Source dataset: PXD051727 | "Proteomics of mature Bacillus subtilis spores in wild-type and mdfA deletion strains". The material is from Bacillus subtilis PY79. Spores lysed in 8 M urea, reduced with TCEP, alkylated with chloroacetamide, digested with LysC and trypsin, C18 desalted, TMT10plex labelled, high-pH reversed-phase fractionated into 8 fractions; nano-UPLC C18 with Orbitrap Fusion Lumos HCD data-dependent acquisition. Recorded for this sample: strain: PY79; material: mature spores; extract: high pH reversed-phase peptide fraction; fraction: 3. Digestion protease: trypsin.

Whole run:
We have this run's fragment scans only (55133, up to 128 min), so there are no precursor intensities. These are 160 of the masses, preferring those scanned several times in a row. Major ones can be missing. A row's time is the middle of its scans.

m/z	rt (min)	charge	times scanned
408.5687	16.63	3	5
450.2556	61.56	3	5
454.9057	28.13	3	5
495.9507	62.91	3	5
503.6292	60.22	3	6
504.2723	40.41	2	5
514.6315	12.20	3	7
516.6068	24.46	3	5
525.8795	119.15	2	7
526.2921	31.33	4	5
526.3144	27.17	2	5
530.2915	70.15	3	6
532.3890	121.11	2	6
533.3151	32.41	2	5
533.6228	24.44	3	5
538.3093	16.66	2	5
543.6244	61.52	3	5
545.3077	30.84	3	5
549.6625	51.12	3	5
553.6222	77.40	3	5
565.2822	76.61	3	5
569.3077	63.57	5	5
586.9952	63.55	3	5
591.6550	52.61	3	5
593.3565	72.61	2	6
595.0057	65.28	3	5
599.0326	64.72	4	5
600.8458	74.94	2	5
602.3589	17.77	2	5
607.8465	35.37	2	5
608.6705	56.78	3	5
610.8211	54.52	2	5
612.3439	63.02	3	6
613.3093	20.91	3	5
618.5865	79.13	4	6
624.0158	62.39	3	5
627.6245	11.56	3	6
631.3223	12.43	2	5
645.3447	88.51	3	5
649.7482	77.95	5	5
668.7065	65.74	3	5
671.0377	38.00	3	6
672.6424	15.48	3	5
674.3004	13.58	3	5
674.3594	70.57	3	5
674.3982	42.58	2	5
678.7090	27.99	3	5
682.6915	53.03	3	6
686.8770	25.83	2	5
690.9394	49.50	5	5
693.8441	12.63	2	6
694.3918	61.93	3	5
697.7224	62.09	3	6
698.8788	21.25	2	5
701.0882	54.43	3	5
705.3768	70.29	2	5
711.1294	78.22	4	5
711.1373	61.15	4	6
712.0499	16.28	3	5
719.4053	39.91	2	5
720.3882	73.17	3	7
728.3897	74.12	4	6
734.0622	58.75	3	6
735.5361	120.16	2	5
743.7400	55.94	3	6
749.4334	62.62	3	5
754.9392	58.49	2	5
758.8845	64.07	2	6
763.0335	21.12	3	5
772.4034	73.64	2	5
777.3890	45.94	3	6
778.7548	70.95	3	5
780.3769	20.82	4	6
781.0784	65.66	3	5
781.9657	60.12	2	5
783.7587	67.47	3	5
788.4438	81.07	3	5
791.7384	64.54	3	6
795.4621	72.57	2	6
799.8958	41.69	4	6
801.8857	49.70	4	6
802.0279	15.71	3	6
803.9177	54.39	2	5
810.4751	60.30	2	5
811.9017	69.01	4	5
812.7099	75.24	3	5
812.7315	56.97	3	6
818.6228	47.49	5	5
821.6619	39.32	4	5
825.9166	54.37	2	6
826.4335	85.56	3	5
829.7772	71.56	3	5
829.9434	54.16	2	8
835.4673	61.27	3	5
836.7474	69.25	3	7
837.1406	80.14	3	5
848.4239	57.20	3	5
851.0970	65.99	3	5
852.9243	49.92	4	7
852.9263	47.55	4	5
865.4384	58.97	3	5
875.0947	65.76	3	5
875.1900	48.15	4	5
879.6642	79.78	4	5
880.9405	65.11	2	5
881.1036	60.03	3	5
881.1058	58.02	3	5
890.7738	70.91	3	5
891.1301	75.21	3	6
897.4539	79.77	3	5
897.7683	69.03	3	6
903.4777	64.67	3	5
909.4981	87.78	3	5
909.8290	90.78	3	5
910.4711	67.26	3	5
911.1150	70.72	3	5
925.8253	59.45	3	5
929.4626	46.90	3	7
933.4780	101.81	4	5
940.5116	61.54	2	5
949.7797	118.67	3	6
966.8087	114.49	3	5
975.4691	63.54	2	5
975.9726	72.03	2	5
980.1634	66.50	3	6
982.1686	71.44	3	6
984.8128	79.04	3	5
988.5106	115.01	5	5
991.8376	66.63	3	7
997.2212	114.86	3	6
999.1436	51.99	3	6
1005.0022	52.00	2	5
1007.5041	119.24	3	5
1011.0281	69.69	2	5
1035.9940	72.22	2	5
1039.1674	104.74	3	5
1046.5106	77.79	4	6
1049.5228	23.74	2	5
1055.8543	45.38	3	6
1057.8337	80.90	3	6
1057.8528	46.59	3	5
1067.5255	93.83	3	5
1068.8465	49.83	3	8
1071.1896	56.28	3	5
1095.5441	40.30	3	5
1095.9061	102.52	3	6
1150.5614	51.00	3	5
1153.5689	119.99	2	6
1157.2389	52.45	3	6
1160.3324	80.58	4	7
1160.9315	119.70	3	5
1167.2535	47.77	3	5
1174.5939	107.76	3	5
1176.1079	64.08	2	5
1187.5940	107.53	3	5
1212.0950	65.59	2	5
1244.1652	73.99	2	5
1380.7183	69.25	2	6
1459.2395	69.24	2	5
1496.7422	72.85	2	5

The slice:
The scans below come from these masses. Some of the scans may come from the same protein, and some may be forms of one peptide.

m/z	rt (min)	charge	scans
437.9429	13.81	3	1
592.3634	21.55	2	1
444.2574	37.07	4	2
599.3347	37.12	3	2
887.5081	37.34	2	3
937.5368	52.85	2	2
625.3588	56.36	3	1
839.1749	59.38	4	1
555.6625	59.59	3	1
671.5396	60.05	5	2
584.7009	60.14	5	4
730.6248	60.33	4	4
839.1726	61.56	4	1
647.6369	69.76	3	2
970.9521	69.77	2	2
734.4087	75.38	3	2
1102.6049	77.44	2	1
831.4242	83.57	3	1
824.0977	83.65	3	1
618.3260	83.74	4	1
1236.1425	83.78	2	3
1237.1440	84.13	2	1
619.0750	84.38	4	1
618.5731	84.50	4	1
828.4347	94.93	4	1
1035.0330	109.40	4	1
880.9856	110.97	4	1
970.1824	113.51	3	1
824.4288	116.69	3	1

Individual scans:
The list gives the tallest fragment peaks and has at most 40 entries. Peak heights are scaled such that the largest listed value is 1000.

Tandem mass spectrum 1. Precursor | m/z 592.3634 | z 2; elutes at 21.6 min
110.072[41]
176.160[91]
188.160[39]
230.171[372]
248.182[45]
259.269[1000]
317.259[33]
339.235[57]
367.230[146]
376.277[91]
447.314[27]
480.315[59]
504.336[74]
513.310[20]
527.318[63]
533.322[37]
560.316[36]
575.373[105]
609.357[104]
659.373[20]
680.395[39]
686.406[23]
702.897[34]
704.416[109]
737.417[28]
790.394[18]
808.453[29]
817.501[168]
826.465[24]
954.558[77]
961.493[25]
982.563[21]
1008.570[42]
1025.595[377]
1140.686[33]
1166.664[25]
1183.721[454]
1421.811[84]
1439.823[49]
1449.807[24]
Leading candidate: [+229.1629]-HLEAGAK[+229.1629]
Est. probability: 65%
Close rivals: [+229.1629]-HIEAGAK[+229.1629], 35%
From: Glyceraldehyde-3-phosphate dehydrogenase 1 (gapA, P09124) (or a close relative)
Fragment annotation under the best match: 376.28 is y(1) | 447.31 is y(2) | 504.34 is y(3) | 575.37 is y(4) | 704.42 is y(5) | 817.50 is y(6) | 367.23 is b(1) | 480.32 is b(2) | 609.36 is b(3) | 680.40 is b(4) | 737.42 is b(5) | 808.45 is b(6) | 686.41 is y(5)-H2O | 339.24 is a(1) | 1183.72 is p | 110.07 is Imm-H | 230.17 is cleaved tag

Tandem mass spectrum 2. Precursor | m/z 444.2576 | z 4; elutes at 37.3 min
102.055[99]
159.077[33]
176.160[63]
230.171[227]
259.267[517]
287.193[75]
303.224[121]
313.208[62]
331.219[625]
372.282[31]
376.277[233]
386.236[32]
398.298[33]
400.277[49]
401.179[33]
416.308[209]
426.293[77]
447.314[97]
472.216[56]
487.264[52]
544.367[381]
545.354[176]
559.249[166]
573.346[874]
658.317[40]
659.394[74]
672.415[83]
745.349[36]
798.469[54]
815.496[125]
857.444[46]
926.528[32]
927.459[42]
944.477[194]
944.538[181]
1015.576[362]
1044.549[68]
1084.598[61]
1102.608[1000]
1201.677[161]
Leading candidate: [+229.1629]-TIEVSAERDPAK[+229.1629]
Est. probability: 99%
From: Glyceraldehyde-3-phosphate dehydrogenase 1 (gapA, P09124)
Fragment annotation: 376.28 is y(1) | 447.31 is y(2) | 544.37 is y(3) | 659.39 is y(4) | 815.50 is y(5) | 944.54 is y(6) | 1015.58 is y(7) | 1102.61 is y(8) | 1201.68 is y(9) | 331.22 is b(1) | 573.35 is b(3) | 672.42 is b(4) | 798.47 is y(5)-NH3 | 926.53 is y(6)-H2O | 1084.60 is y(8)-H2O | 426.29 is b(2)-H2O | 303.22 is a(1) | 416.31 is a(2) | 545.35 is a(3) | 159.08 is internal SA | 401.18 is internal ERD | 472.22 is internal AERD | 102.06 is Imm-E | 230.17 is cleaved tag

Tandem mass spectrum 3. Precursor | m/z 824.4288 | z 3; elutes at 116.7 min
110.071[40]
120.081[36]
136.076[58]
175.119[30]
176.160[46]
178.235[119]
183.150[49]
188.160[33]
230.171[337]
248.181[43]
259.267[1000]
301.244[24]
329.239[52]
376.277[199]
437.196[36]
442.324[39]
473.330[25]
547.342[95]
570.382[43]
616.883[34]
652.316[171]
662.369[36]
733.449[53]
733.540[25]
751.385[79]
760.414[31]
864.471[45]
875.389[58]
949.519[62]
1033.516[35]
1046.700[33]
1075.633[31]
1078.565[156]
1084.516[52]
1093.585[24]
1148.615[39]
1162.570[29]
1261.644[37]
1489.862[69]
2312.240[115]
Leading candidate: [+229.1629]-GILGYSEEPLVSGDYN[+0.9840]GNK[+229.1629]
Est. probability: 90%
From: Glyceraldehyde-3-phosphate dehydrogenase 1 (gapA, P09124)
Fragment annotation: 376.28 is y(1) | 547.34 is y(3) | 662.37 is y(4) | 1084.52 is y(8) | 570.38 is b(4) | 733.45 is b(5) | 949.52 is b(7) | 1078.57 is b(8) | 136.08 is Imm-Y | 230.17 is cleaved tag

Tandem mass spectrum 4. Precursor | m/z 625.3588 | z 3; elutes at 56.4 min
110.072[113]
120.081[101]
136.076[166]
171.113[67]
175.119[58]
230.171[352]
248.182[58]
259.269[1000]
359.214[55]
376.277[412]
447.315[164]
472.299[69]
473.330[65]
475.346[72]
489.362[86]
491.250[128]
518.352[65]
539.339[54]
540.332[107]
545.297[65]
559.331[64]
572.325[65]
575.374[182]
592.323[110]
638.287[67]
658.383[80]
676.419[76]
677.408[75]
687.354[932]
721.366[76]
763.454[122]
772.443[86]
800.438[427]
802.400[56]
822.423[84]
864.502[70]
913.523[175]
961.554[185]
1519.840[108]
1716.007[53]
Leading candidate: [+229.1629]-AAAEN[+0.9840]IIPTSTGAAK[+229.1629]
Est. probability: 99%
From: Glyceraldehyde-3-phosphate dehydrogenase 1 (gapA, P09124)
Fragment annotation: 376.28 is y(1) | 447.32 is y(2) | 518.35 is y(3) | 575.37 is y(4) | 676.42 is y(5) | 763.45 is y(6) | 864.50 is y(7) | 961.55 is y(8) | 572.33 is b(4) | 687.35 is b(5) | 800.44 is b(6) | 913.52 is b(7) | 772.44 is a(6) | 230.17 is cleaved tag

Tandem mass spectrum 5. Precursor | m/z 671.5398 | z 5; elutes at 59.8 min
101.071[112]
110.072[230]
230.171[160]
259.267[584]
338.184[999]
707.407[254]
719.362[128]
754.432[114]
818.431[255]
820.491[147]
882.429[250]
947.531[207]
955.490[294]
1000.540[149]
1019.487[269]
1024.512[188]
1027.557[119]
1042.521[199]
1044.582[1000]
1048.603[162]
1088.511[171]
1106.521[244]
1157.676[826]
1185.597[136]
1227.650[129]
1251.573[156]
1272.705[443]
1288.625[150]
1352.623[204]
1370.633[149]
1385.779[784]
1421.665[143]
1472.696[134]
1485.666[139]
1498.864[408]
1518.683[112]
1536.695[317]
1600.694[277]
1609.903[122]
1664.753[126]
Leading candidate: [+229.1629]-GM[+15.9949]M[+15.9949]TTVHSYTNDQQILDLPHK[+229.1629]DYR
Est. probability: 90%
From: Glyceraldehyde-3-phosphate dehydrogenase 1 (gapA, P09124)
Fragment annotation: 338.18 is y(2) | 947.53 is y(5) | 1044.58 is y(6) | 1157.68 is y(7) | 1272.71 is y(8) | 1385.78 is y(9) | 1498.86 is y(10) | 882.43 is b(6) | 1019.49 is b(7) | 1106.52 is b(8) | 1370.63 is b(10) | 1027.56 is y(6)-NH3 | 1609.90 is y(11)-NH3 | 719.36 is b(5)-CH4SO | 818.43 is b(6)-CH4SO | 955.49 is b(7)-CH4SO | 1042.52 is b(8)-CH4SO | 1088.51 is b(8)-H2O | 1251.57 is b(9)-H2O | 1352.62 is b(10)-H2O | 707.41 is internal PHK[+229.1629]D | 101.07 is Imm-Q | 110.07 is Imm-H | 230.17 is cleaved tag

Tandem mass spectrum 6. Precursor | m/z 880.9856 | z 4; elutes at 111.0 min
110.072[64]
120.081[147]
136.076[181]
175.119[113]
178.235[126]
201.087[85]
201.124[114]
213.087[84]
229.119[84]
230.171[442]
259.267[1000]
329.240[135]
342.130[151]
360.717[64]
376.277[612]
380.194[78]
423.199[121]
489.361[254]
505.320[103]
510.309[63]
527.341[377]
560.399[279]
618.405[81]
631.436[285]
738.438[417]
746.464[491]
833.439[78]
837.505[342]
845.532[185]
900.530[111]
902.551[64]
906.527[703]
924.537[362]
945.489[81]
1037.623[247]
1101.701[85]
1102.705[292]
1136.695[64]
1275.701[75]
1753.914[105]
Leading candidate: [+229.1629]-VPTPNVSLVDLVAELNQEVTAEEVNAALK[+229.1629]
Est. probability: 90%
From: Glyceraldehyde-3-phosphate dehydrogenase 1 (gapA, P09124)
Fragment annotation: 376.28 is y(1) | 489.36 is y(2) | 560.40 is y(3) | 631.44 is y(4) | 329.24 is b(1) | 527.34 is b(3) | 738.44 is b(5) | 837.51 is b(6) | 924.54 is b(7) | 1037.62 is b(8) | 1136.70 is b(9) | 906.53 is b(7)-H2O | 201.09 is internal AE | 201.12 is internal SL | 229.12 is internal DL | 230.17 is cleaved tag

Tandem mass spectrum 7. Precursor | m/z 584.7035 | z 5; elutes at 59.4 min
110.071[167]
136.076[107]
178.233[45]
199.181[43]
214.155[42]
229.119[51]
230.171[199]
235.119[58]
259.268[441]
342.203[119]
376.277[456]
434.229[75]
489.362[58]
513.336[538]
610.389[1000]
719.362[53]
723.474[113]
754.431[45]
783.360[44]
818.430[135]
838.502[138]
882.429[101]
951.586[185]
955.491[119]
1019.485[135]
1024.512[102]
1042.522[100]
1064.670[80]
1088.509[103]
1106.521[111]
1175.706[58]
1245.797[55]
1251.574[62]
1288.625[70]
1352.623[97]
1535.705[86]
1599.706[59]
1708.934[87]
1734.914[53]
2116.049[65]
Compared with scan 5, this peptide measures about 434.18 Da lighter. The peaks in common include that scan's b(6), b(7) and b(8). Shifted by that mass: that scan's y(5) to 513.34 (y(2) here), y(6) to 610.39 (y(3) here), y(9) to 951.59 (y(6) here), y(10) to 1064.67 (y(7) here).
Leading candidate: [+229.1629]-GM[+15.9949]M[+15.9949]TTVHSYTNDQQILDLPHK[+229.1629]
Est. probability: 99%
From: Glyceraldehyde-3-phosphate dehydrogenase 1 (gapA, P09124)
Fragment annotation: 376.28 is y(1) | 513.34 is y(2) | 610.39 is y(3) | 723.47 is y(4) | 838.50 is y(5) | 951.59 is y(6) | 1064.67 is y(7) | 434.23 is b(2) | 783.36 is b(5) | 882.43 is b(6) | 1019.49 is b(7) | 1106.52 is b(8) | 1599.71 is b(12) | 1175.71 is y(8)-NH3 | 719.36 is b(5)-CH4SO | 818.43 is b(6)-CH4SO | 955.49 is b(7)-CH4SO | 1042.52 is b(8)-CH4SO | 1088.51 is b(8)-H2O | 1251.57 is b(9)-H2O | 1352.62 is b(10)-H2O | 1535.71 is b(12)-CH4SO | 229.12 is internal LD | 235.12 is internal PH | 342.20 is internal ILD | 110.07 is Imm-H | 136.08 is Imm-Y | 230.17 is cleaved tag

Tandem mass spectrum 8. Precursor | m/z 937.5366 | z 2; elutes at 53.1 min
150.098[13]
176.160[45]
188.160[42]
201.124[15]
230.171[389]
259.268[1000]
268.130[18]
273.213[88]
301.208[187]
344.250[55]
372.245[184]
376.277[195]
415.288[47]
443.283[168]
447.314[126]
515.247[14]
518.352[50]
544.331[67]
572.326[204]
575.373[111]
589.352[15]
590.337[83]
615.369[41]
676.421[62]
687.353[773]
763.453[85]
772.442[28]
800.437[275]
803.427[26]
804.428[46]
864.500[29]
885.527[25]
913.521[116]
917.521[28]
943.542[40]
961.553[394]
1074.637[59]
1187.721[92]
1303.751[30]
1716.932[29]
Same neutral mass as scan 4, at another charge, but 3 min earlier. The peaks in common include that scan's y(1), y(2), y(3), y(4), y(5), y(6), y(7) and y(8).
Leading candidate: [+229.1629]-AAAEN[+0.9840]IIPTSTGAAK[+229.1629]
Est. probability: 99%
From: Glyceraldehyde-3-phosphate dehydrogenase 1 (gapA, P09124)
Fragment annotation: 376.28 is y(1) | 447.31 is y(2) | 518.35 is y(3) | 575.37 is y(4) | 676.42 is y(5) | 763.45 is y(6) | 864.50 is y(7) | 961.55 is y(8) | 1074.64 is y(9) | 1187.72 is y(10) | 301.21 is b(1) | 372.25 is b(2) | 443.28 is b(3) | 572.33 is b(4) | 687.35 is b(5) | 800.44 is b(6) | 913.52 is b(7) | 943.54 is y(8)-H2O | 273.21 is a(1) | 344.25 is a(2) | 415.29 is a(3) | 544.33 is a(4) | 772.44 is a(6) | 885.53 is a(7) | 515.25 is internal PTSTGA | 230.17 is cleaved tag

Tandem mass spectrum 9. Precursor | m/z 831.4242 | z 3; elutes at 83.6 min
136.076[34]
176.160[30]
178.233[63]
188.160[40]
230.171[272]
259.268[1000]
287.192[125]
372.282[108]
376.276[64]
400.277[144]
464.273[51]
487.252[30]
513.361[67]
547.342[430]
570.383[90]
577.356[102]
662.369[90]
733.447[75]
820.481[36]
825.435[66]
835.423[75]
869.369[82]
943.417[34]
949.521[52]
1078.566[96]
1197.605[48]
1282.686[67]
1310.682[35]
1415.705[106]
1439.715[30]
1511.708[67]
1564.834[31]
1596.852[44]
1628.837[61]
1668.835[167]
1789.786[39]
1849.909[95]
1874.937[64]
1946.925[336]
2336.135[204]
Compared with scan 3, this peptide measures about 20.99 Da heavier. Shared peaks include scan 3's b(4), b(5), b(7), y(1) and y(3).
Leading candidate: [+229.1629]-GILGYSEEPLVSGDYNGNK[+229.1629], carrying a sodium ion in place of a proton (+21.982 Da) at an undetermined site
Est. probability: 90%
From: Glyceraldehyde-3-phosphate dehydrogenase 1 (gapA, P09124)
Fragment annotation: 376.28 is y(1) | 547.34 is y(3) | 287.19 is b(1) | 400.28 is b(2) | 513.36 is b(3) | 570.38 is b(4) | 733.45 is b(5) | 820.48 is b(6) | 949.52 is b(7) | 1197.61 is b(9) | 1310.68 is b(10) | 1668.84 is b(14) | 372.28 is a(2) | 1282.69 is a(10) | 825.44 is p-H2O 3+ | 136.08 is Imm-Y | 230.17 is cleaved tag

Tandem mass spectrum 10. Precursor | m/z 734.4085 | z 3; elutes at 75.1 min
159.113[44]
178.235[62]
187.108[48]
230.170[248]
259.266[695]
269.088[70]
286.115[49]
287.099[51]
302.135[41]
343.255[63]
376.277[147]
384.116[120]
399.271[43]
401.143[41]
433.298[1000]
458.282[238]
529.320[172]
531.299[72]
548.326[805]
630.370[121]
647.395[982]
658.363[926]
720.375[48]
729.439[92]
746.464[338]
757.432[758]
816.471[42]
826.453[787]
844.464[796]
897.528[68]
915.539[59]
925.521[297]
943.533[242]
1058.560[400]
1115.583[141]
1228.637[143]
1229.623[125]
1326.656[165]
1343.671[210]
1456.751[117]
Leading candidate: [+229.1629]-LDAEVSVDGNNLVVNGK[+229.1629]
Est. probability: 99%
From: Glyceraldehyde-3-phosphate dehydrogenase 1 (gapA, P09124)
Fragment annotation: 376.28 is y(1) | 433.30 is y(2) | 343.26 is b(1) | 458.28 is b(2) | 529.32 is b(3) | 658.36 is b(4) | 757.43 is b(5) | 844.46 is b(6) | 943.53 is b(7) | 1058.56 is b(8) | 1115.58 is b(9) | 1229.62 is b(10) | 1343.67 is b(11) | 1456.75 is b(12) | 826.45 is b(6)-H2O | 925.52 is b(7)-H2O | 630.37 is a(4) | 729.44 is a(5) | 816.47 is a(6) | 915.54 is a(7) | 159.11 is internal VS-CO | 187.11 is internal VS | 286.12 is internal GNN | 287.10 is internal DGN | 302.14 is internal SVD | 401.14 is internal DGNN | 230.17 is cleaved tag

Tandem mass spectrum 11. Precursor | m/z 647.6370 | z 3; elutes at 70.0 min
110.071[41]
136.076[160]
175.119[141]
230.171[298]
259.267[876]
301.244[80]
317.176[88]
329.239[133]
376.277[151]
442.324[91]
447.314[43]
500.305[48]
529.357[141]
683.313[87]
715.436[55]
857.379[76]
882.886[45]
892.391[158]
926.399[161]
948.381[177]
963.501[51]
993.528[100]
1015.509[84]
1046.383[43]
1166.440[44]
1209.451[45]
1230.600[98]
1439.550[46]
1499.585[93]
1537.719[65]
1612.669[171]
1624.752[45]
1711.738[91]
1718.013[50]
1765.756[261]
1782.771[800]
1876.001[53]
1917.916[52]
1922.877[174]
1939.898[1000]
Leading candidate: [+229.1629]-VISWYDNESGYSNR with a sodium ion in place of a proton (+21.982 Da) (unlocalised)
Est. probability: 90%
From: Glyceraldehyde-3-phosphate dehydrogenase 1 (gapA, P09124)
Fragment annotation: 175.12 is y(1) | 683.31 is y(6) | 926.40 is y(8) | 1499.59 is y(12) | 1612.67 is y(13) | 329.24 is b(1) | 442.32 is b(2) | 529.36 is b(3) | 715.44 is b(4) | 1015.51 is b(6) | 1046.38 is y(9)-NH3 | 1209.45 is y(10)-NH3 | 301.24 is a(1) | 136.08 is Imm-Y | 230.17 is cleaved tag

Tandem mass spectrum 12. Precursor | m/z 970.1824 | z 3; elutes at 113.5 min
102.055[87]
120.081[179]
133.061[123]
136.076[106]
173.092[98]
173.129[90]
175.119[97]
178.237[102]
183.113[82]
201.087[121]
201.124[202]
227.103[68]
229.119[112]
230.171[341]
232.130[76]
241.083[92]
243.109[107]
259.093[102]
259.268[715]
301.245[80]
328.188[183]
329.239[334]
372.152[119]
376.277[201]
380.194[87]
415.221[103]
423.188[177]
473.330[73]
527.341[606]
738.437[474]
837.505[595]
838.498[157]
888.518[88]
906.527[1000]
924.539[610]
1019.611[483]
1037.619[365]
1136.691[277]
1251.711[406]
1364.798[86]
Compared with scan 6, the neutral mass is about 612.39 Da lighter. The peaks in common include that scan's b(1), b(3), b(5), b(6), b(7), b(8) and b(9).
Leading candidate: [+229.1629]-VPTPNVSLVDLVAELNQEVTAEEVN
Est. probability: 90%
From: Glyceraldehyde-3-phosphate dehydrogenase 1 (gapA, P09124)
Fragment annotation: 133.06 is y(1) | 232.13 is y(2) | 329.24 is b(1) | 527.34 is b(3) | 738.44 is b(5) | 837.51 is b(6) | 924.54 is b(7) | 1037.62 is b(8) | 1136.69 is b(9) | 1251.71 is b(10) | 1364.80 is b(11) | 906.53 is b(7)-H2O | 1019.61 is b(8)-H2O | 301.25 is a(1) | 173.09 is internal TA | 173.13 is internal SL-CO | 183.11 is internal SL-H2O | 201.09 is internal AE | 201.12 is internal SL | 229.12 is internal DL | 241.08 is internal EE-H2O | 243.11 is internal NQ | 259.09 is internal EE | 328.19 is internal LVD | 372.15 is internal NQE | 415.22 is internal SLVD | 102.06 is Imm-E | 230.17 is cleaved tag

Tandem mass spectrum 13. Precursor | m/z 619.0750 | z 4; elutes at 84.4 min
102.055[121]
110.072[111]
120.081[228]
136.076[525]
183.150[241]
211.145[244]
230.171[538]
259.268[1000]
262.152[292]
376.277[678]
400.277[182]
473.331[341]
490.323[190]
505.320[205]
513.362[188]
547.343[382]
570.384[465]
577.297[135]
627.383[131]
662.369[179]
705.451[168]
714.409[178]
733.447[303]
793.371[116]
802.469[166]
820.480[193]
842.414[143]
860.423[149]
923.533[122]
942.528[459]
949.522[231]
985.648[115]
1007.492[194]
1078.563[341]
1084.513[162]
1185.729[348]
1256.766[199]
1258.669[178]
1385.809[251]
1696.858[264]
Leading candidate: [+229.1629]-GILGYSEEPLVSGDYN[+0.9840]GNK[+229.1629] at M+2
Est. probability: 90%
From: Glyceraldehyde-3-phosphate dehydrogenase 1 (gapA, P09124)
Fragment annotation: 376.28 is y(1) | 490.32 is y(2) | 547.34 is y(3) | 662.37 is y(4) | 1084.51 is y(8) | 400.28 is b(2) | 513.36 is b(3) | 570.38 is b(4) | 733.45 is b(5) | 820.48 is b(6) | 949.52 is b(7) | 1078.56 is b(8) | 802.47 is b(6)-H2O | 705.45 is a(5) | 102.06 is Imm-E | 136.08 is Imm-Y | 230.17 is cleaved tag

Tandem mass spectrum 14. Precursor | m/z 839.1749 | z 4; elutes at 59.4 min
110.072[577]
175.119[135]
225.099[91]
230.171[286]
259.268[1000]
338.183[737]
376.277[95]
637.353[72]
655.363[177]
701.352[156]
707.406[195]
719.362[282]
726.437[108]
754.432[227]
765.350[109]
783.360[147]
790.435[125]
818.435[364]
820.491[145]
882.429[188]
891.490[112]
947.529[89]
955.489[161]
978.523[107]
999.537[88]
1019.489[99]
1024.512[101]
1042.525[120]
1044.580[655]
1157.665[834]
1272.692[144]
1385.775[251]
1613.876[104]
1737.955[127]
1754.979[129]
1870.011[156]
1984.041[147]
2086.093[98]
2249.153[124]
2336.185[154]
Same neutral mass as scan 5, in a different charge state and at about the same time. Shared peaks include scan 5's b(6), b(7), y(2), y(5), y(6), y(7), y(8) and y(9).
Leading candidate: [+229.1629]-GM[+15.9949]M[+15.9949]TTVHSYTNDQQILDLPHK[+229.1629]DYR
Est. probability: 99%
From: Glyceraldehyde-3-phosphate dehydrogenase 1 (gapA, P09124)
Fragment annotation: 175.12 is y(1) | 338.18 is y(2) | 947.53 is y(5) | 1044.58 is y(6) | 1157.67 is y(7) | 1272.69 is y(8) | 1385.78 is y(9) | 1754.98 is y(12) | 1870.01 is y(13) | 1984.04 is y(14) | 783.36 is b(5) | 882.43 is b(6) | 1019.49 is b(7) | 1737.96 is y(12)-NH3 | 719.36 is b(5)-CH4SO | 765.35 is b(5)-H2O | 818.44 is b(6)-CH4SO | 955.49 is b(7)-CH4SO | 1042.53 is b(8)-CH4SO | 225.10 is internal HS | 707.41 is internal PHK[+229.1629]D | 110.07 is Imm-H | 230.17 is cleaved tag

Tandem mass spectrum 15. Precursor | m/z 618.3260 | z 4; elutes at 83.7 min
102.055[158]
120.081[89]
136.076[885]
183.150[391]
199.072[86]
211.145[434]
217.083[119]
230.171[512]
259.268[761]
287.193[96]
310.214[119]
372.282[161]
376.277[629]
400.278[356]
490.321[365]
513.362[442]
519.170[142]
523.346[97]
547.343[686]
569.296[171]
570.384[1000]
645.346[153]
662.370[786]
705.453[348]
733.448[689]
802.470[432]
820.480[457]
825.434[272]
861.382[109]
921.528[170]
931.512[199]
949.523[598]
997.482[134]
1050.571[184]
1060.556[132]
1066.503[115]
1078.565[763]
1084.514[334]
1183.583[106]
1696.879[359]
Relative to scan 3, the neutral mass is about 0.99 Da lighter. Recurring here: that scan's b(4), b(5), b(7), b(8), y(1) and y(3).
Leading candidate: [+229.1629]-GILGYSEEPLVSGDYNGNK[+229.1629]
Est. probability: 99%
From: Glyceraldehyde-3-phosphate dehydrogenase 1 (gapA, P09124)
Fragment annotation: 376.28 is y(1) | 490.32 is y(2) | 547.34 is y(3) | 287.19 is b(1) | 400.28 is b(2) | 513.36 is b(3) | 570.38 is b(4) | 733.45 is b(5) | 820.48 is b(6) | 949.52 is b(7) | 1078.57 is b(8) | 1066.50 is y(8)-NH3 | 802.47 is b(6)-H2O | 931.51 is b(7)-H2O | 1060.56 is b(8)-H2O | 372.28 is a(2) | 705.45 is a(5) | 921.53 is a(7) | 1050.57 is a(8) | 183.15 is internal PL-CO | 199.07 is internal SE-H2O | 211.15 is internal PL | 217.08 is internal SE | 310.21 is internal PLV | 569.30 is internal PLVSGD | 102.06 is Imm-E | 136.08 is Imm-Y | 230.17 is cleaved tag

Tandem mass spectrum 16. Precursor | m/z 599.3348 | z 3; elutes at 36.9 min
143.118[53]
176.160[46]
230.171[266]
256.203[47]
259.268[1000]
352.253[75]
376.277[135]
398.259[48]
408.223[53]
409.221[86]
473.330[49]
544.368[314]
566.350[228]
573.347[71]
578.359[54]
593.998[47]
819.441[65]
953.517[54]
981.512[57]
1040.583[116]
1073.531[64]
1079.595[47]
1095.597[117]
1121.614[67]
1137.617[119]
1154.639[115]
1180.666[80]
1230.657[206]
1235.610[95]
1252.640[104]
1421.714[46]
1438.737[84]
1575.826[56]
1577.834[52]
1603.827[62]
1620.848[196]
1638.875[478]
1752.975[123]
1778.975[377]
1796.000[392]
Leading candidate: [+229.1629]-TIEVSAERDPAK[+229.1629] and a sodium ion in place of a proton (+21.982 Da), position not fixed by the fragments
Est. probability: 40%
From: Glyceraldehyde-3-phosphate dehydrogenase 1 (gapA, P09124), if the peptide is right
Fragment annotation: 376.28 is y(1) | 544.37 is y(3) | 573.35 is b(3) | 981.51 is b(7) | 1137.62 is b(8) | 1252.64 is b(9) | 1235.61 is b(9)-NH3 | 953.52 is a(7) | 1796.00 is p | 230.17 is cleaved tag

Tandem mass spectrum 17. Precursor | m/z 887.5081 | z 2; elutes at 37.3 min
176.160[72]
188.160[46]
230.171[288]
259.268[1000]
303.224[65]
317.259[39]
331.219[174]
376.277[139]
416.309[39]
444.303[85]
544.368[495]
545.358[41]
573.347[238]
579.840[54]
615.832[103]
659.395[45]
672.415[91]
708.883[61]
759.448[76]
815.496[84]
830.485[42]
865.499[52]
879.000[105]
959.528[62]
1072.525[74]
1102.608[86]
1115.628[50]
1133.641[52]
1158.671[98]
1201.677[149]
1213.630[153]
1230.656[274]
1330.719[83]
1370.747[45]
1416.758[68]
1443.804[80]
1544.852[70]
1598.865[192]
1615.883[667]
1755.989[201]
The same neutral mass as scan 2, at another charge and at about the same time. Shared peaks include scan 2's b(3), b(4), y(1), y(3), y(4), y(5), y(8) and y(9).
Leading candidate: [+229.1629]-TIEVSAERDPAK[+229.1629]
Est. probability: 99%
From: Glyceraldehyde-3-phosphate dehydrogenase 1 (gapA, P09124)
Fragment annotation: 376.28 is y(1) | 544.37 is y(3) | 659.40 is y(4) | 815.50 is y(5) | 1102.61 is y(8) | 1201.68 is y(9) | 1330.72 is y(10) | 1443.80 is y(11) | 331.22 is b(1) | 444.30 is b(2) | 573.35 is b(3) | 672.42 is b(4) | 759.45 is b(5) | 830.49 is b(6) | 959.53 is b(7) | 1115.63 is b(8) | 1230.66 is b(9) | 615.83 is b(9) 2+ | 1213.63 is b(9)-NH3 | 303.22 is a(1) | 416.31 is a(2) | 879.00 is p-NH3 2+ | 230.17 is cleaved tag

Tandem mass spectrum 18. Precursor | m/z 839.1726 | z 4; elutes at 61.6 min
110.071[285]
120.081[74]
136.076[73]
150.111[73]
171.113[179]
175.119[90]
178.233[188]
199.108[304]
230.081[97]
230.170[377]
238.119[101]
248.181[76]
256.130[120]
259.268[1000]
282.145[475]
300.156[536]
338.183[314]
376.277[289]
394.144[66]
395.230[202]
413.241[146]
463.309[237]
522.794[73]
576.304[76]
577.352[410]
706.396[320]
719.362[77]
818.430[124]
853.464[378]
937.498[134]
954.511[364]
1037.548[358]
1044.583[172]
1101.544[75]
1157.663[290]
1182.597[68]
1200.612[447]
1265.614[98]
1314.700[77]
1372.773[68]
Same neutral mass as scan 5, at another charge, but 2 min later. The peaks in common include that scan's y(2), y(6) and y(7).
Leading candidate: [+229.1629]-GM[+15.9949]M[+15.9949]TTVHSYTNDQQILDLPHK[+229.1629]DYR
Est. probability: 60%
From: Glyceraldehyde-3-phosphate dehydrogenase 1 (gapA, P09124), if the peptide is right
Fragment annotation: 175.12 is y(1) | 338.18 is y(2) | 1044.58 is y(6) | 522.79 is y(6) 2+ | 1157.66 is y(7) | 719.36 is b(5)-CH4SO | 818.43 is b(6)-CH4SO | 110.07 is Imm-H | 136.08 is Imm-Y | 230.17 is cleaved tag

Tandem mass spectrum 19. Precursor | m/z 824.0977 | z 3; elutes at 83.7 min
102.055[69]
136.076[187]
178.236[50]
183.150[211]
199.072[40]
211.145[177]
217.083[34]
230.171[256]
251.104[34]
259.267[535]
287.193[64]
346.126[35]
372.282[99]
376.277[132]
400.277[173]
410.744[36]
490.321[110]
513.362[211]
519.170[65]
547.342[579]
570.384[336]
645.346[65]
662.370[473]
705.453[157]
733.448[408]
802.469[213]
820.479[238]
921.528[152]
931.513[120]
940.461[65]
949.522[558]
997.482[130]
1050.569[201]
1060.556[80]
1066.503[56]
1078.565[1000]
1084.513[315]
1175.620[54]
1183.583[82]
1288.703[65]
The same neutral mass as scan 15, in a different charge state and at about the same time. The peaks in common include that scan's b(4), b(5), b(6), b(7), b(8), y(1), y(2) and y(3).
Leading candidate: [+229.1629]-GILGYSEEPLVSGDYNGNK[+229.1629]
Est. probability: 99%
From: Glyceraldehyde-3-phosphate dehydrogenase 1 (gapA, P09124)
Fragment annotation: 376.28 is y(1) | 490.32 is y(2) | 547.34 is y(3) | 287.19 is b(1) | 400.28 is b(2) | 513.36 is b(3) | 570.38 is b(4) | 733.45 is b(5) | 820.48 is b(6) | 949.52 is b(7) | 1078.57 is b(8) | 1175.62 is b(9) | 1288.70 is b(10) | 1066.50 is y(8)-NH3 | 802.47 is b(6)-H2O | 931.51 is b(7)-H2O | 1060.56 is b(8)-H2O | 372.28 is a(2) | 705.45 is a(5) | 921.53 is a(7) | 1050.57 is a(8) | 183.15 is internal PL-CO | 199.07 is internal SE-H2O | 211.15 is internal PL | 217.08 is internal SE | 251.10 is internal YS | 346.13 is internal SEE | 102.06 is Imm-E | 136.08 is Imm-Y | 230.17 is cleaved tag

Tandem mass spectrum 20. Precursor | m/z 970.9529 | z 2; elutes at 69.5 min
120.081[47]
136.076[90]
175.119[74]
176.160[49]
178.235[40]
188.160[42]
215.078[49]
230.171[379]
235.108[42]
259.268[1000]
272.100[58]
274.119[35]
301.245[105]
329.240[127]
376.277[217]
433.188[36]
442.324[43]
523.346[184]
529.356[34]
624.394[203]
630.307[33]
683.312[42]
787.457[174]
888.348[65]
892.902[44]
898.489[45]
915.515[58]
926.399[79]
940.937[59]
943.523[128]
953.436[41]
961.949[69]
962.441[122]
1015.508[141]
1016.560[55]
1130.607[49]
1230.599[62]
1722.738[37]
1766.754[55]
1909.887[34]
Leading candidate: [+229.1629]-VISWYDNESGYSNR with a sodium ion in place of a proton (+21.982 Da) (unlocalised)
Est. probability: 40%
From: Glyceraldehyde-3-phosphate dehydrogenase 1 (gapA, P09124), if the peptide is right
Fragment annotation: 175.12 is y(1) | 683.31 is y(6) | 926.40 is y(8) | 329.24 is b(1) | 442.32 is b(2) | 529.36 is b(3) | 1015.51 is b(6) | 301.25 is a(1) | 961.95 is p-H2O 2+ | 962.44 is p-NH3 2+ | 136.08 is Imm-Y | 230.17 is cleaved tag

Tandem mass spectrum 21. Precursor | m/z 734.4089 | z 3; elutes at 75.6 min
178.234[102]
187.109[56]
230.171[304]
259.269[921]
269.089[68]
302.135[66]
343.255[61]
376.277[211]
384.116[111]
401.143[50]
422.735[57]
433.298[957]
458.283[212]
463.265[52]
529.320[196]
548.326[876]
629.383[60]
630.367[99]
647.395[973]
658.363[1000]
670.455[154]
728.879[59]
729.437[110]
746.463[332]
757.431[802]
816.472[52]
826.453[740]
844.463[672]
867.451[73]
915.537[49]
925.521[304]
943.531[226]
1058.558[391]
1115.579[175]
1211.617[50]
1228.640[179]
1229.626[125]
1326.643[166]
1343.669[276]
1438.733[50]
Same precursor as scan 10. The peaks in common include scan 10's b(6), b(7), b(8), b(9), b(10), b(11), y(1) and y(2).
Leading candidate: [+229.1629]-LDAEVSVDGNNLVVNGK[+229.1629]
Est. probability: 99%
From: Glyceraldehyde-3-phosphate dehydrogenase 1 (gapA, P09124)
Fragment annotation: 376.28 is y(1) | 433.30 is y(2) | 343.26 is b(1) | 458.28 is b(2) | 529.32 is b(3) | 658.36 is b(4) | 757.43 is b(5) | 844.46 is b(6) | 943.53 is b(7) | 1058.56 is b(8) | 1115.58 is b(9) | 1229.63 is b(10) | 1343.67 is b(11) | 629.38 is y(4)-NH3 | 826.45 is b(6)-H2O | 925.52 is b(7)-H2O | 1211.62 is b(10)-H2O | 1326.64 is b(11)-NH3 | 1438.73 is b(12)-H2O | 630.37 is a(4) | 729.44 is a(5) | 816.47 is a(6) | 915.54 is a(7) | 187.11 is internal VS | 302.14 is internal SVD | 401.14 is internal DGNN | 230.17 is cleaved tag

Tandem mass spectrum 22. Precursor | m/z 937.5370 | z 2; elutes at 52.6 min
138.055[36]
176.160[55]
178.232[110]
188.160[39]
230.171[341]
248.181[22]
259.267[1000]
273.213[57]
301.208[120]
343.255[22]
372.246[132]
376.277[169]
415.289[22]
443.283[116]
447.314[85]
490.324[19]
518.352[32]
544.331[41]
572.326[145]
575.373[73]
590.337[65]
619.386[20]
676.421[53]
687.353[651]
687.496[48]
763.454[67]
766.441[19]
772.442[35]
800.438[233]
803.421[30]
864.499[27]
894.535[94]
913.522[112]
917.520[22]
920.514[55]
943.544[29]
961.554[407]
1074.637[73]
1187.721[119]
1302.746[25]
The same precursor as scan 8. Shared peaks include scan 8's y(3), y(4), y(5), y(6), y(7), y(8), y(9) and y(10).
Leading candidate: [+229.1629]-AAAEN[+0.9840]IIPTSTGAAK[+229.1629]
Est. probability: 99%
From: Glyceraldehyde-3-phosphate dehydrogenase 1 (gapA, P09124)
Fragment annotation: 376.28 is y(1) | 447.31 is y(2) | 518.35 is y(3) | 575.37 is y(4) | 676.42 is y(5) | 763.45 is y(6) | 864.50 is y(7) | 961.55 is y(8) | 1074.64 is y(9) | 1187.72 is y(10) | 1302.75 is y(11) | 301.21 is b(1) | 372.25 is b(2) | 443.28 is b(3) | 572.33 is b(4) | 687.35 is b(5) | 800.44 is b(6) | 913.52 is b(7) | 943.54 is y(8)-H2O | 273.21 is a(1) | 415.29 is a(3) | 544.33 is a(4) | 772.44 is a(6) | 230.17 is cleaved tag

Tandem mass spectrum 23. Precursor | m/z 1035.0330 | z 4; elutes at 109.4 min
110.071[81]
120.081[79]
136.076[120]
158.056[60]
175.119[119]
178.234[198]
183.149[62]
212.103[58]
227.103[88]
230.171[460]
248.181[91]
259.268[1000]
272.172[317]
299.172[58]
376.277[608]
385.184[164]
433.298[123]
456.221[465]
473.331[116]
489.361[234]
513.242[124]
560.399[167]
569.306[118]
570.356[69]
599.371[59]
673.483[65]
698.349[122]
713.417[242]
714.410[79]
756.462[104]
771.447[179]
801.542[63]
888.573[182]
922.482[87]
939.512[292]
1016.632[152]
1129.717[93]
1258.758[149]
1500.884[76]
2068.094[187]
Leading candidate: [+229.1629]-AALNNPEVEVVAVN[+0.9840]DLTDAN[+0.9840]M[+15.9949]LAHLLQYDSVHGK[+229.1629]
Est. probability: 35%
Close rivals: [+229.1629]-AALNNPEVEVVAVNDLTDAN[+0.9840]M[+15.9949]LAHLLQYDSVHGK[+229.1629] at M+1, 10%; [+229.1629]-AALNNPEVEVVAVN[+0.9840]DLTDANM[+15.9949]LAHLLQ[+0.9840]YDSVHGK[+229.1629], 5%; [+229.1629]-AALNNPEVEVVAVNDLTDAN[+0.9840]M[+15.9949]LAHLLQ[+0.9840]YDSVHGK[+229.1629], 5%
From: Glyceraldehyde-3-phosphate dehydrogenase 1 (gapA, P09124), if the peptide is right
Fragment annotation under the best match: 376.28 is y(1) | 433.30 is y(2) | 570.36 is y(3) | 756.46 is y(5) | 599.37 is b(4) | 713.42 is b(5) | 939.51 is b(7) | 922.48 is b(7)-NH3 | 299.17 is internal ALN | 110.07 is Imm-H | 136.08 is Imm-Y | 230.17 is cleaved tag

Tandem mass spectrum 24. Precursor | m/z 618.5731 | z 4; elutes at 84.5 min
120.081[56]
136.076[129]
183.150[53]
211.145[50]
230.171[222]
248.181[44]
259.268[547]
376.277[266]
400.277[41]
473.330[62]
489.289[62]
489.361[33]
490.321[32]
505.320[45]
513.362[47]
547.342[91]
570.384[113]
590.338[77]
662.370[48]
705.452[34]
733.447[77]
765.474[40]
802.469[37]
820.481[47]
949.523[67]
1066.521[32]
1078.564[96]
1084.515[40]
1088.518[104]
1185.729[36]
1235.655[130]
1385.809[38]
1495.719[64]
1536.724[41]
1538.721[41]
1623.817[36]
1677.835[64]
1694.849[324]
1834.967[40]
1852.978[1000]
The same neutral mass as scan 3, at another charge, but 32 min earlier. Recurring here: scan 3's b(4), b(5), b(7), b(8), y(1), y(3), y(4) and y(8).
Leading candidate: [+229.1629]-GILGYSEEPLVSGDYN[+0.9840]GNK[+229.1629]
Est. probability: 99%
From: Glyceraldehyde-3-phosphate dehydrogenase 1 (gapA, P09124)
Fragment annotation: 376.28 is y(1) | 490.32 is y(2) | 547.34 is y(3) | 662.37 is y(4) | 1084.52 is y(8) | 400.28 is b(2) | 513.36 is b(3) | 570.38 is b(4) | 733.45 is b(5) | 820.48 is b(6) | 949.52 is b(7) | 1078.56 is b(8) | 802.47 is b(6)-H2O | 705.45 is a(5) | 136.08 is Imm-Y | 230.17 is cleaved tag

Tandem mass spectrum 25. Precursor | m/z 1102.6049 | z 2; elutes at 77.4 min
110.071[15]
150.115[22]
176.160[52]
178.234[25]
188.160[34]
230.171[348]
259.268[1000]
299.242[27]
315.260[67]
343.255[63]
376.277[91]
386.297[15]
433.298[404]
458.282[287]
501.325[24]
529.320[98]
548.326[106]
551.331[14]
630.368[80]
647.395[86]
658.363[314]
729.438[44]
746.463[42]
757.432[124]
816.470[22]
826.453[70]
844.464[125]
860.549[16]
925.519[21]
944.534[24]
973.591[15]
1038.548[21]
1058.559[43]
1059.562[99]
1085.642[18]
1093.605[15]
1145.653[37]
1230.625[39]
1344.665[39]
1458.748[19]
Leading candidate: [+229.1629]-LDAEVSVDGNNLVVN[+0.9840]GK[+229.1629] at M+2
Est. probability: 90%
From: Glyceraldehyde-3-phosphate dehydrogenase 1 (gapA, P09124)
Fragment annotation: 376.28 is y(1) | 433.30 is y(2) | 548.33 is y(3) | 647.40 is y(4) | 746.46 is y(5) | 973.59 is y(7) | 343.26 is b(1) | 458.28 is b(2) | 529.32 is b(3) | 658.36 is b(4) | 757.43 is b(5) | 844.46 is b(6) | 1058.56 is b(8) | 630.37 is y(4)-NH3 | 729.44 is y(5)-NH3 | 826.45 is b(6)-H2O | 925.52 is b(7)-H2O | 315.26 is a(1) | 501.33 is a(3) | 816.47 is a(6) | 230.17 is cleaved tag | 1059.56 is b(8) M+1

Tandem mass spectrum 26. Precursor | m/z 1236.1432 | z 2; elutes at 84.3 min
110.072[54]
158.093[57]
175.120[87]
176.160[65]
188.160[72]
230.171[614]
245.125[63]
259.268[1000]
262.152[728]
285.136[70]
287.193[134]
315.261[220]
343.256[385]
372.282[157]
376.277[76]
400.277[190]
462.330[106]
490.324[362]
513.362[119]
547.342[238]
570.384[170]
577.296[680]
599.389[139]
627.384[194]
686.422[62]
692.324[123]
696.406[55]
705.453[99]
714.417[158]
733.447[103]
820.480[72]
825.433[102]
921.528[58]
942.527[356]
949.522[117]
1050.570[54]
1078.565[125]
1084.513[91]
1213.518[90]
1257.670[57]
Same neutral mass as scan 3, in a different charge state, but 32 min earlier. Recurring here: that scan's b(4), b(5), b(7), b(8), y(1), y(3) and y(8).
Leading candidate: [+229.1629]-GILGYSEEPLVSGDYN[+0.9840]GNK[+229.1629]
Est. probability: 95%
From: Glyceraldehyde-3-phosphate dehydrogenase 1 (gapA, P09124)
Fragment annotation: 376.28 is y(1) | 490.32 is y(2) | 547.34 is y(3) | 825.43 is y(5) | 1084.51 is y(8) | 287.19 is b(1) | 400.28 is b(2) | 513.36 is b(3) | 570.38 is b(4) | 733.45 is b(5) | 820.48 is b(6) | 949.52 is b(7) | 1078.57 is b(8) | 372.28 is a(2) | 705.45 is a(5) | 921.53 is a(7) | 1050.57 is a(8) | 230.17 is cleaved tag

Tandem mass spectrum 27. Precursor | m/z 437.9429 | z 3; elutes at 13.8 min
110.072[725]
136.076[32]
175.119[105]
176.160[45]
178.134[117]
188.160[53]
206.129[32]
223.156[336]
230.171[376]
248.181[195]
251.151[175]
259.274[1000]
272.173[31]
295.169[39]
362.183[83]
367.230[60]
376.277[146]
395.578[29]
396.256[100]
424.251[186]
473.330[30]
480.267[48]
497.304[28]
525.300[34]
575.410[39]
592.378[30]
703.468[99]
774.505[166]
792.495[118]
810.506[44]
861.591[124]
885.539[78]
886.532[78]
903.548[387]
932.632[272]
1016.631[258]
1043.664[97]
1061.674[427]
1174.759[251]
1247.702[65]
Leading candidate: HLEAGAK[+229.1629]K[+229.1629]
Est. probability: 80%
Close rivals: HIEAGAK[+229.1629]K[+229.1629], 20%
From: Glyceraldehyde-3-phosphate dehydrogenase 1 (gapA, P09124) (or a close relative)
Fragment annotation under the best match: 376.28 is y(1) | 861.59 is y(4) | 932.63 is y(5) | 1061.67 is y(6) | 1174.76 is y(7) | 251.15 is b(2) | 1043.66 is y(6)-H2O | 362.18 is b(3)-H2O | 223.16 is a(2) | 110.07 is Imm-H | 230.17 is cleaved tag

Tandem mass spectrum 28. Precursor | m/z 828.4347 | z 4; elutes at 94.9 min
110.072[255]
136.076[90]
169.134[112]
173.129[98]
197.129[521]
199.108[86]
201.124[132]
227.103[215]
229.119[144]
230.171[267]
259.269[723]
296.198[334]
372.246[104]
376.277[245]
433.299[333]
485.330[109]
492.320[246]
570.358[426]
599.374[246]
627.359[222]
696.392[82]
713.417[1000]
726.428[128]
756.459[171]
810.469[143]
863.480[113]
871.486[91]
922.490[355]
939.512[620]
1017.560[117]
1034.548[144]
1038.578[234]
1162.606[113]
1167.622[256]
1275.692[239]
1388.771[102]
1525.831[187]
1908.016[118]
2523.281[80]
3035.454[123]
Leading candidate: [+229.1629]-EVVAVNDLTDANMLAHLLQYDSVHGK[+229.1629]
Est. probability: 90%
From: Glyceraldehyde-3-phosphate dehydrogenase 1 (gapA, P09124)
Fragment annotation: 376.28 is y(1) | 433.30 is y(2) | 570.36 is y(3) | 756.46 is y(5) | 871.49 is y(6) | 1034.55 is y(7) | 1162.61 is y(8) | 1275.69 is y(9) | 1388.77 is y(10) | 1525.83 is y(11) | 110.07 is Imm-H | 136.08 is Imm-Y | 230.17 is cleaved tag

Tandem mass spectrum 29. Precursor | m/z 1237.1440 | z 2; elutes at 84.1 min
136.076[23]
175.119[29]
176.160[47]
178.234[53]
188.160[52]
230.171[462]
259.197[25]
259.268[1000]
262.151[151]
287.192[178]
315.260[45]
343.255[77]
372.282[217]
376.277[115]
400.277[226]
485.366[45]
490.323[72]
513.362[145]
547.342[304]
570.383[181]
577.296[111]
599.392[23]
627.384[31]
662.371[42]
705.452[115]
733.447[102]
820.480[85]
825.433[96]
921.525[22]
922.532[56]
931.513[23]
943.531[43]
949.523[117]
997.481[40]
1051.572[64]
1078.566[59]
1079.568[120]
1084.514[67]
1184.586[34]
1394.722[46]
Leading candidate: [+229.1629]-GILGYSEEPLVSGDYN[+0.9840]GNK[+229.1629] at M+2
Est. probability: 90%
From: Glyceraldehyde-3-phosphate dehydrogenase 1 (gapA, P09124)
Fragment annotation: 376.28 is y(1) | 490.32 is y(2) | 547.34 is y(3) | 662.37 is y(4) | 825.43 is y(5) | 997.48 is y(7) | 1084.51 is y(8) | 287.19 is b(1) | 400.28 is b(2) | 513.36 is b(3) | 570.38 is b(4) | 733.45 is b(5) | 820.48 is b(6) | 949.52 is b(7) | 1078.57 is b(8) | 931.51 is b(7)-H2O | 259.20 is a(1) | 372.28 is a(2) | 485.37 is a(3) | 705.45 is a(5) | 921.53 is a(7) | 136.08 is Imm-Y | 230.17 is cleaved tag | 922.53 is a(7) M+1 | 1079.57 is b(8) M+1

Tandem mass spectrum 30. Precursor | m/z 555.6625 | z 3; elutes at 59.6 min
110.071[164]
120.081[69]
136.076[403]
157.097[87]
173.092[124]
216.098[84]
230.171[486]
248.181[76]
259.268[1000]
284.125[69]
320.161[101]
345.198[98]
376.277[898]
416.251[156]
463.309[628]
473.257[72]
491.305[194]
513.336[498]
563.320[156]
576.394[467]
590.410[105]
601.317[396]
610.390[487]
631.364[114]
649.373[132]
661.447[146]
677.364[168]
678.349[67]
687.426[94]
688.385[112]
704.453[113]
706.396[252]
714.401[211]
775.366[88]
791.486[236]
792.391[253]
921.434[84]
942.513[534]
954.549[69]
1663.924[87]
Relative to scan 7, the neutral mass is about 1254.52 Da lighter. Shared peaks include that scan's y(1), y(2) and y(3). Shifted by that mass: scan 7's b(12) to 345.20 (b(1) here).
Leading candidate: [+229.1629]-DQQILDLPHK[+229.1629]
Est. probability: 99%
From: Glyceraldehyde-3-phosphate dehydrogenase 1 (gapA, P09124)
Fragment annotation: 376.28 is y(1) | 513.34 is y(2) | 610.39 is y(3) | 345.20 is b(1) | 473.26 is b(2) | 601.32 is b(3) | 714.40 is b(4) | 942.51 is b(6) | 110.07 is Imm-H | 230.17 is cleaved tag

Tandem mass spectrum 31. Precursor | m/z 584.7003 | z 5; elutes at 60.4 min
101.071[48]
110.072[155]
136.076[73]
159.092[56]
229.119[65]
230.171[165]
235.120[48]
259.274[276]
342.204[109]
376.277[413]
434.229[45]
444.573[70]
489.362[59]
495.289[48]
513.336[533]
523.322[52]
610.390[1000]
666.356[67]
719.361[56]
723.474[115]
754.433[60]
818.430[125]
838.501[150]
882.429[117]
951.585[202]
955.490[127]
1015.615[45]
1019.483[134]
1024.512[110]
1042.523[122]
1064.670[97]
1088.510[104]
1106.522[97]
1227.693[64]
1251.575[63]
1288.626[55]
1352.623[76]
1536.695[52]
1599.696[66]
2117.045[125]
The same precursor as scan 7. Recurring here: that scan's b(12), y(1), y(2), y(3), y(4), y(5), y(6) and y(7).
Leading candidate: [+229.1629]-GM[+15.9949]M[+15.9949]TTVHSYTNDQQILDLPHK[+229.1629]
Est. probability: 99%
From: Glyceraldehyde-3-phosphate dehydrogenase 1 (gapA, P09124)
Fragment annotation: 376.28 is y(1) | 513.34 is y(2) | 610.39 is y(3) | 723.47 is y(4) | 838.50 is y(5) | 951.59 is y(6) | 1064.67 is y(7) | 434.23 is b(2) | 882.43 is b(6) | 1019.48 is b(7) | 1106.52 is b(8) | 1599.70 is b(12) | 719.36 is b(5)-CH4SO | 818.43 is b(6)-CH4SO | 955.49 is b(7)-CH4SO | 1042.52 is b(8)-CH4SO | 1088.51 is b(8)-H2O | 1251.58 is b(9)-H2O | 1352.62 is b(10)-H2O | 229.12 is internal LD | 235.12 is internal PH | 342.20 is internal ILD | 101.07 is Imm-Q | 110.07 is Imm-H | 136.08 is Imm-Y | 230.17 is cleaved tag

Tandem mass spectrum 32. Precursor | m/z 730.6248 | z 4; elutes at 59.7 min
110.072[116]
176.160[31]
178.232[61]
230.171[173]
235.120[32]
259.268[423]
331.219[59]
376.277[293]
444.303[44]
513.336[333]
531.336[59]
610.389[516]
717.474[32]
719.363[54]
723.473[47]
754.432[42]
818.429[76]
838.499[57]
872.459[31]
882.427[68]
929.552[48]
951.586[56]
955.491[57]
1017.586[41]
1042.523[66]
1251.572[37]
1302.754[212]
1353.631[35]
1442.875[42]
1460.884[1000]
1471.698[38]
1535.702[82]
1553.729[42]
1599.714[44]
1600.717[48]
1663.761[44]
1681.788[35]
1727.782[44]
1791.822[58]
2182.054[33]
Same neutral mass as scan 31, at another charge. Shared peaks include that scan's b(6), b(12), y(1), y(2), y(3), y(4), y(5) and y(6).
Leading candidate: [+229.1629]-GM[+15.9949]M[+15.9949]TTVHSYTNDQQILDLPHK[+229.1629]
Est. probability: 90%
From: Glyceraldehyde-3-phosphate dehydrogenase 1 (gapA, P09124)
Fragment annotation: 376.28 is y(1) | 513.34 is y(2) | 610.39 is y(3) | 723.47 is y(4) | 838.50 is y(5) | 951.59 is y(6) | 882.43 is b(6) | 1599.71 is b(12) | 719.36 is b(5)-CH4SO | 818.43 is b(6)-CH4SO | 955.49 is b(7)-CH4SO | 1042.52 is b(8)-CH4SO | 1251.57 is b(9)-H2O | 1535.70 is b(12)-CH4SO | 1663.76 is b(13)-CH4SO | 1791.82 is b(14)-CH4SO | 110.07 is Imm-H | 230.17 is cleaved tag | 1600.72 is b(12) M+1

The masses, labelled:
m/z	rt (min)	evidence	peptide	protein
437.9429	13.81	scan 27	HLEAGAK[+229.1629]K[+229.1629] (I or L uncertain)	gapA (or a close relative)
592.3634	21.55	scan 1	[+229.1629]-HLEAGAK[+229.1629] (I or L uncertain)	gapA (or a close relative)
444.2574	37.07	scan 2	[+229.1629]-TIEVSAERDPAK[+229.1629]	gapA
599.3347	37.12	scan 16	[+229.1629]-TIEVSAERDPAK[+229.1629] with a sodium ion in place of a proton (+21.982 Da); the site is not settled (only a guess)	gapA, if the peptide is right
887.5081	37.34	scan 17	[+229.1629]-TIEVSAERDPAK[+229.1629]	gapA
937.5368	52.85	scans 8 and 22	[+229.1629]-AAAEN[+0.9840]IIPTSTGAAK[+229.1629]	gapA
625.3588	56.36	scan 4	[+229.1629]-AAAEN[+0.9840]IIPTSTGAAK[+229.1629]	gapA
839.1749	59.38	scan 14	[+229.1629]-GM[+15.9949]M[+15.9949]TTVHSYTNDQQILDLPHK[+229.1629]DYR	gapA
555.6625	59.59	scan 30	[+229.1629]-DQQILDLPHK[+229.1629]	gapA
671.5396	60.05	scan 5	[+229.1629]-GM[+15.9949]M[+15.9949]TTVHSYTNDQQILDLPHK[+229.1629]DYR	gapA
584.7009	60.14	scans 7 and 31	[+229.1629]-GM[+15.9949]M[+15.9949]TTVHSYTNDQQILDLPHK[+229.1629]	gapA
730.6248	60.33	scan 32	[+229.1629]-GM[+15.9949]M[+15.9949]TTVHSYTNDQQILDLPHK[+229.1629]	gapA
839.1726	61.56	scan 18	[+229.1629]-GM[+15.9949]M[+15.9949]TTVHSYTNDQQILDLPHK[+229.1629]DYR (uncertain)	gapA, if the peptide is right
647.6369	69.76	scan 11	[+229.1629]-VISWYDNESGYSNR with a sodium ion in place of a proton (+21.982 Da) (unlocalised)	gapA
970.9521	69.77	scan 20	[+229.1629]-VISWYDNESGYSNR + a sodium ion in place of a proton (+21.982 Da) (site open) (only a guess)	gapA, if the peptide is right
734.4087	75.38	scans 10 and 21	[+229.1629]-LDAEVSVDGNNLVVNGK[+229.1629]	gapA
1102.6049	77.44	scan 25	[+229.1629]-LDAEVSVDGNNLVVN[+0.9840]GK[+229.1629] at M+2	gapA
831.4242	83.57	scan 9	[+229.1629]-GILGYSEEPLVSGDYNGNK[+229.1629] + a sodium ion in place of a proton (+21.982 Da) (site open)	gapA
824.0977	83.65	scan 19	[+229.1629]-GILGYSEEPLVSGDYNGNK[+229.1629]	gapA
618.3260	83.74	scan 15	[+229.1629]-GILGYSEEPLVSGDYNGNK[+229.1629]	gapA
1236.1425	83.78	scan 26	[+229.1629]-GILGYSEEPLVSGDYN[+0.9840]GNK[+229.1629]	gapA
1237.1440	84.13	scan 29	[+229.1629]-GILGYSEEPLVSGDYN[+0.9840]GNK[+229.1629] at M+2	gapA
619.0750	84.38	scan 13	[+229.1629]-GILGYSEEPLVSGDYN[+0.9840]GNK[+229.1629] at M+2	gapA
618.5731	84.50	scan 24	[+229.1629]-GILGYSEEPLVSGDYN[+0.9840]GNK[+229.1629]	gapA
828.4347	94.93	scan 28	[+229.1629]-EVVAVNDLTDANMLAHLLQYDSVHGK[+229.1629]	gapA
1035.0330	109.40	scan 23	[+229.1629]-AALNNPEVEVVAVN[+0.9840]DLTDAN[+0.9840]M[+15.9949]LAHLLQYDSVHGK[+229.1629] (only a guess)	gapA, if the peptide is right
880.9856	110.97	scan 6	[+229.1629]-VPTPNVSLVDLVAELNQEVTAEEVNAALK[+229.1629]	gapA
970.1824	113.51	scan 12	[+229.1629]-VPTPNVSLVDLVAELNQEVTAEEVN	gapA
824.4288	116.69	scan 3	[+229.1629]-GILGYSEEPLVSGDYN[+0.9840]GNK[+229.1629]	gapA

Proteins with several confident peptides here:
- Scans 1, 2, 3, 4, 5, 6, 7, 8, 9, 10, 11, 12, 13, 14, 15, 17, 19, 21, 22, 24, 25, 26, 27, 28, 29, 30, 31 and 32: 13 peptides of Glyceraldehyde-3-phosphate dehydrogenase 1 (gapA, P09124). These scans cover residues 28-82, 109-116, 173-196, 200-214, 234-262, 271-289 and 309-322 of its 335 residues. 2 of the peptides could also come from a close relative. Scans 16, 18, 20 and 23 may belong here too.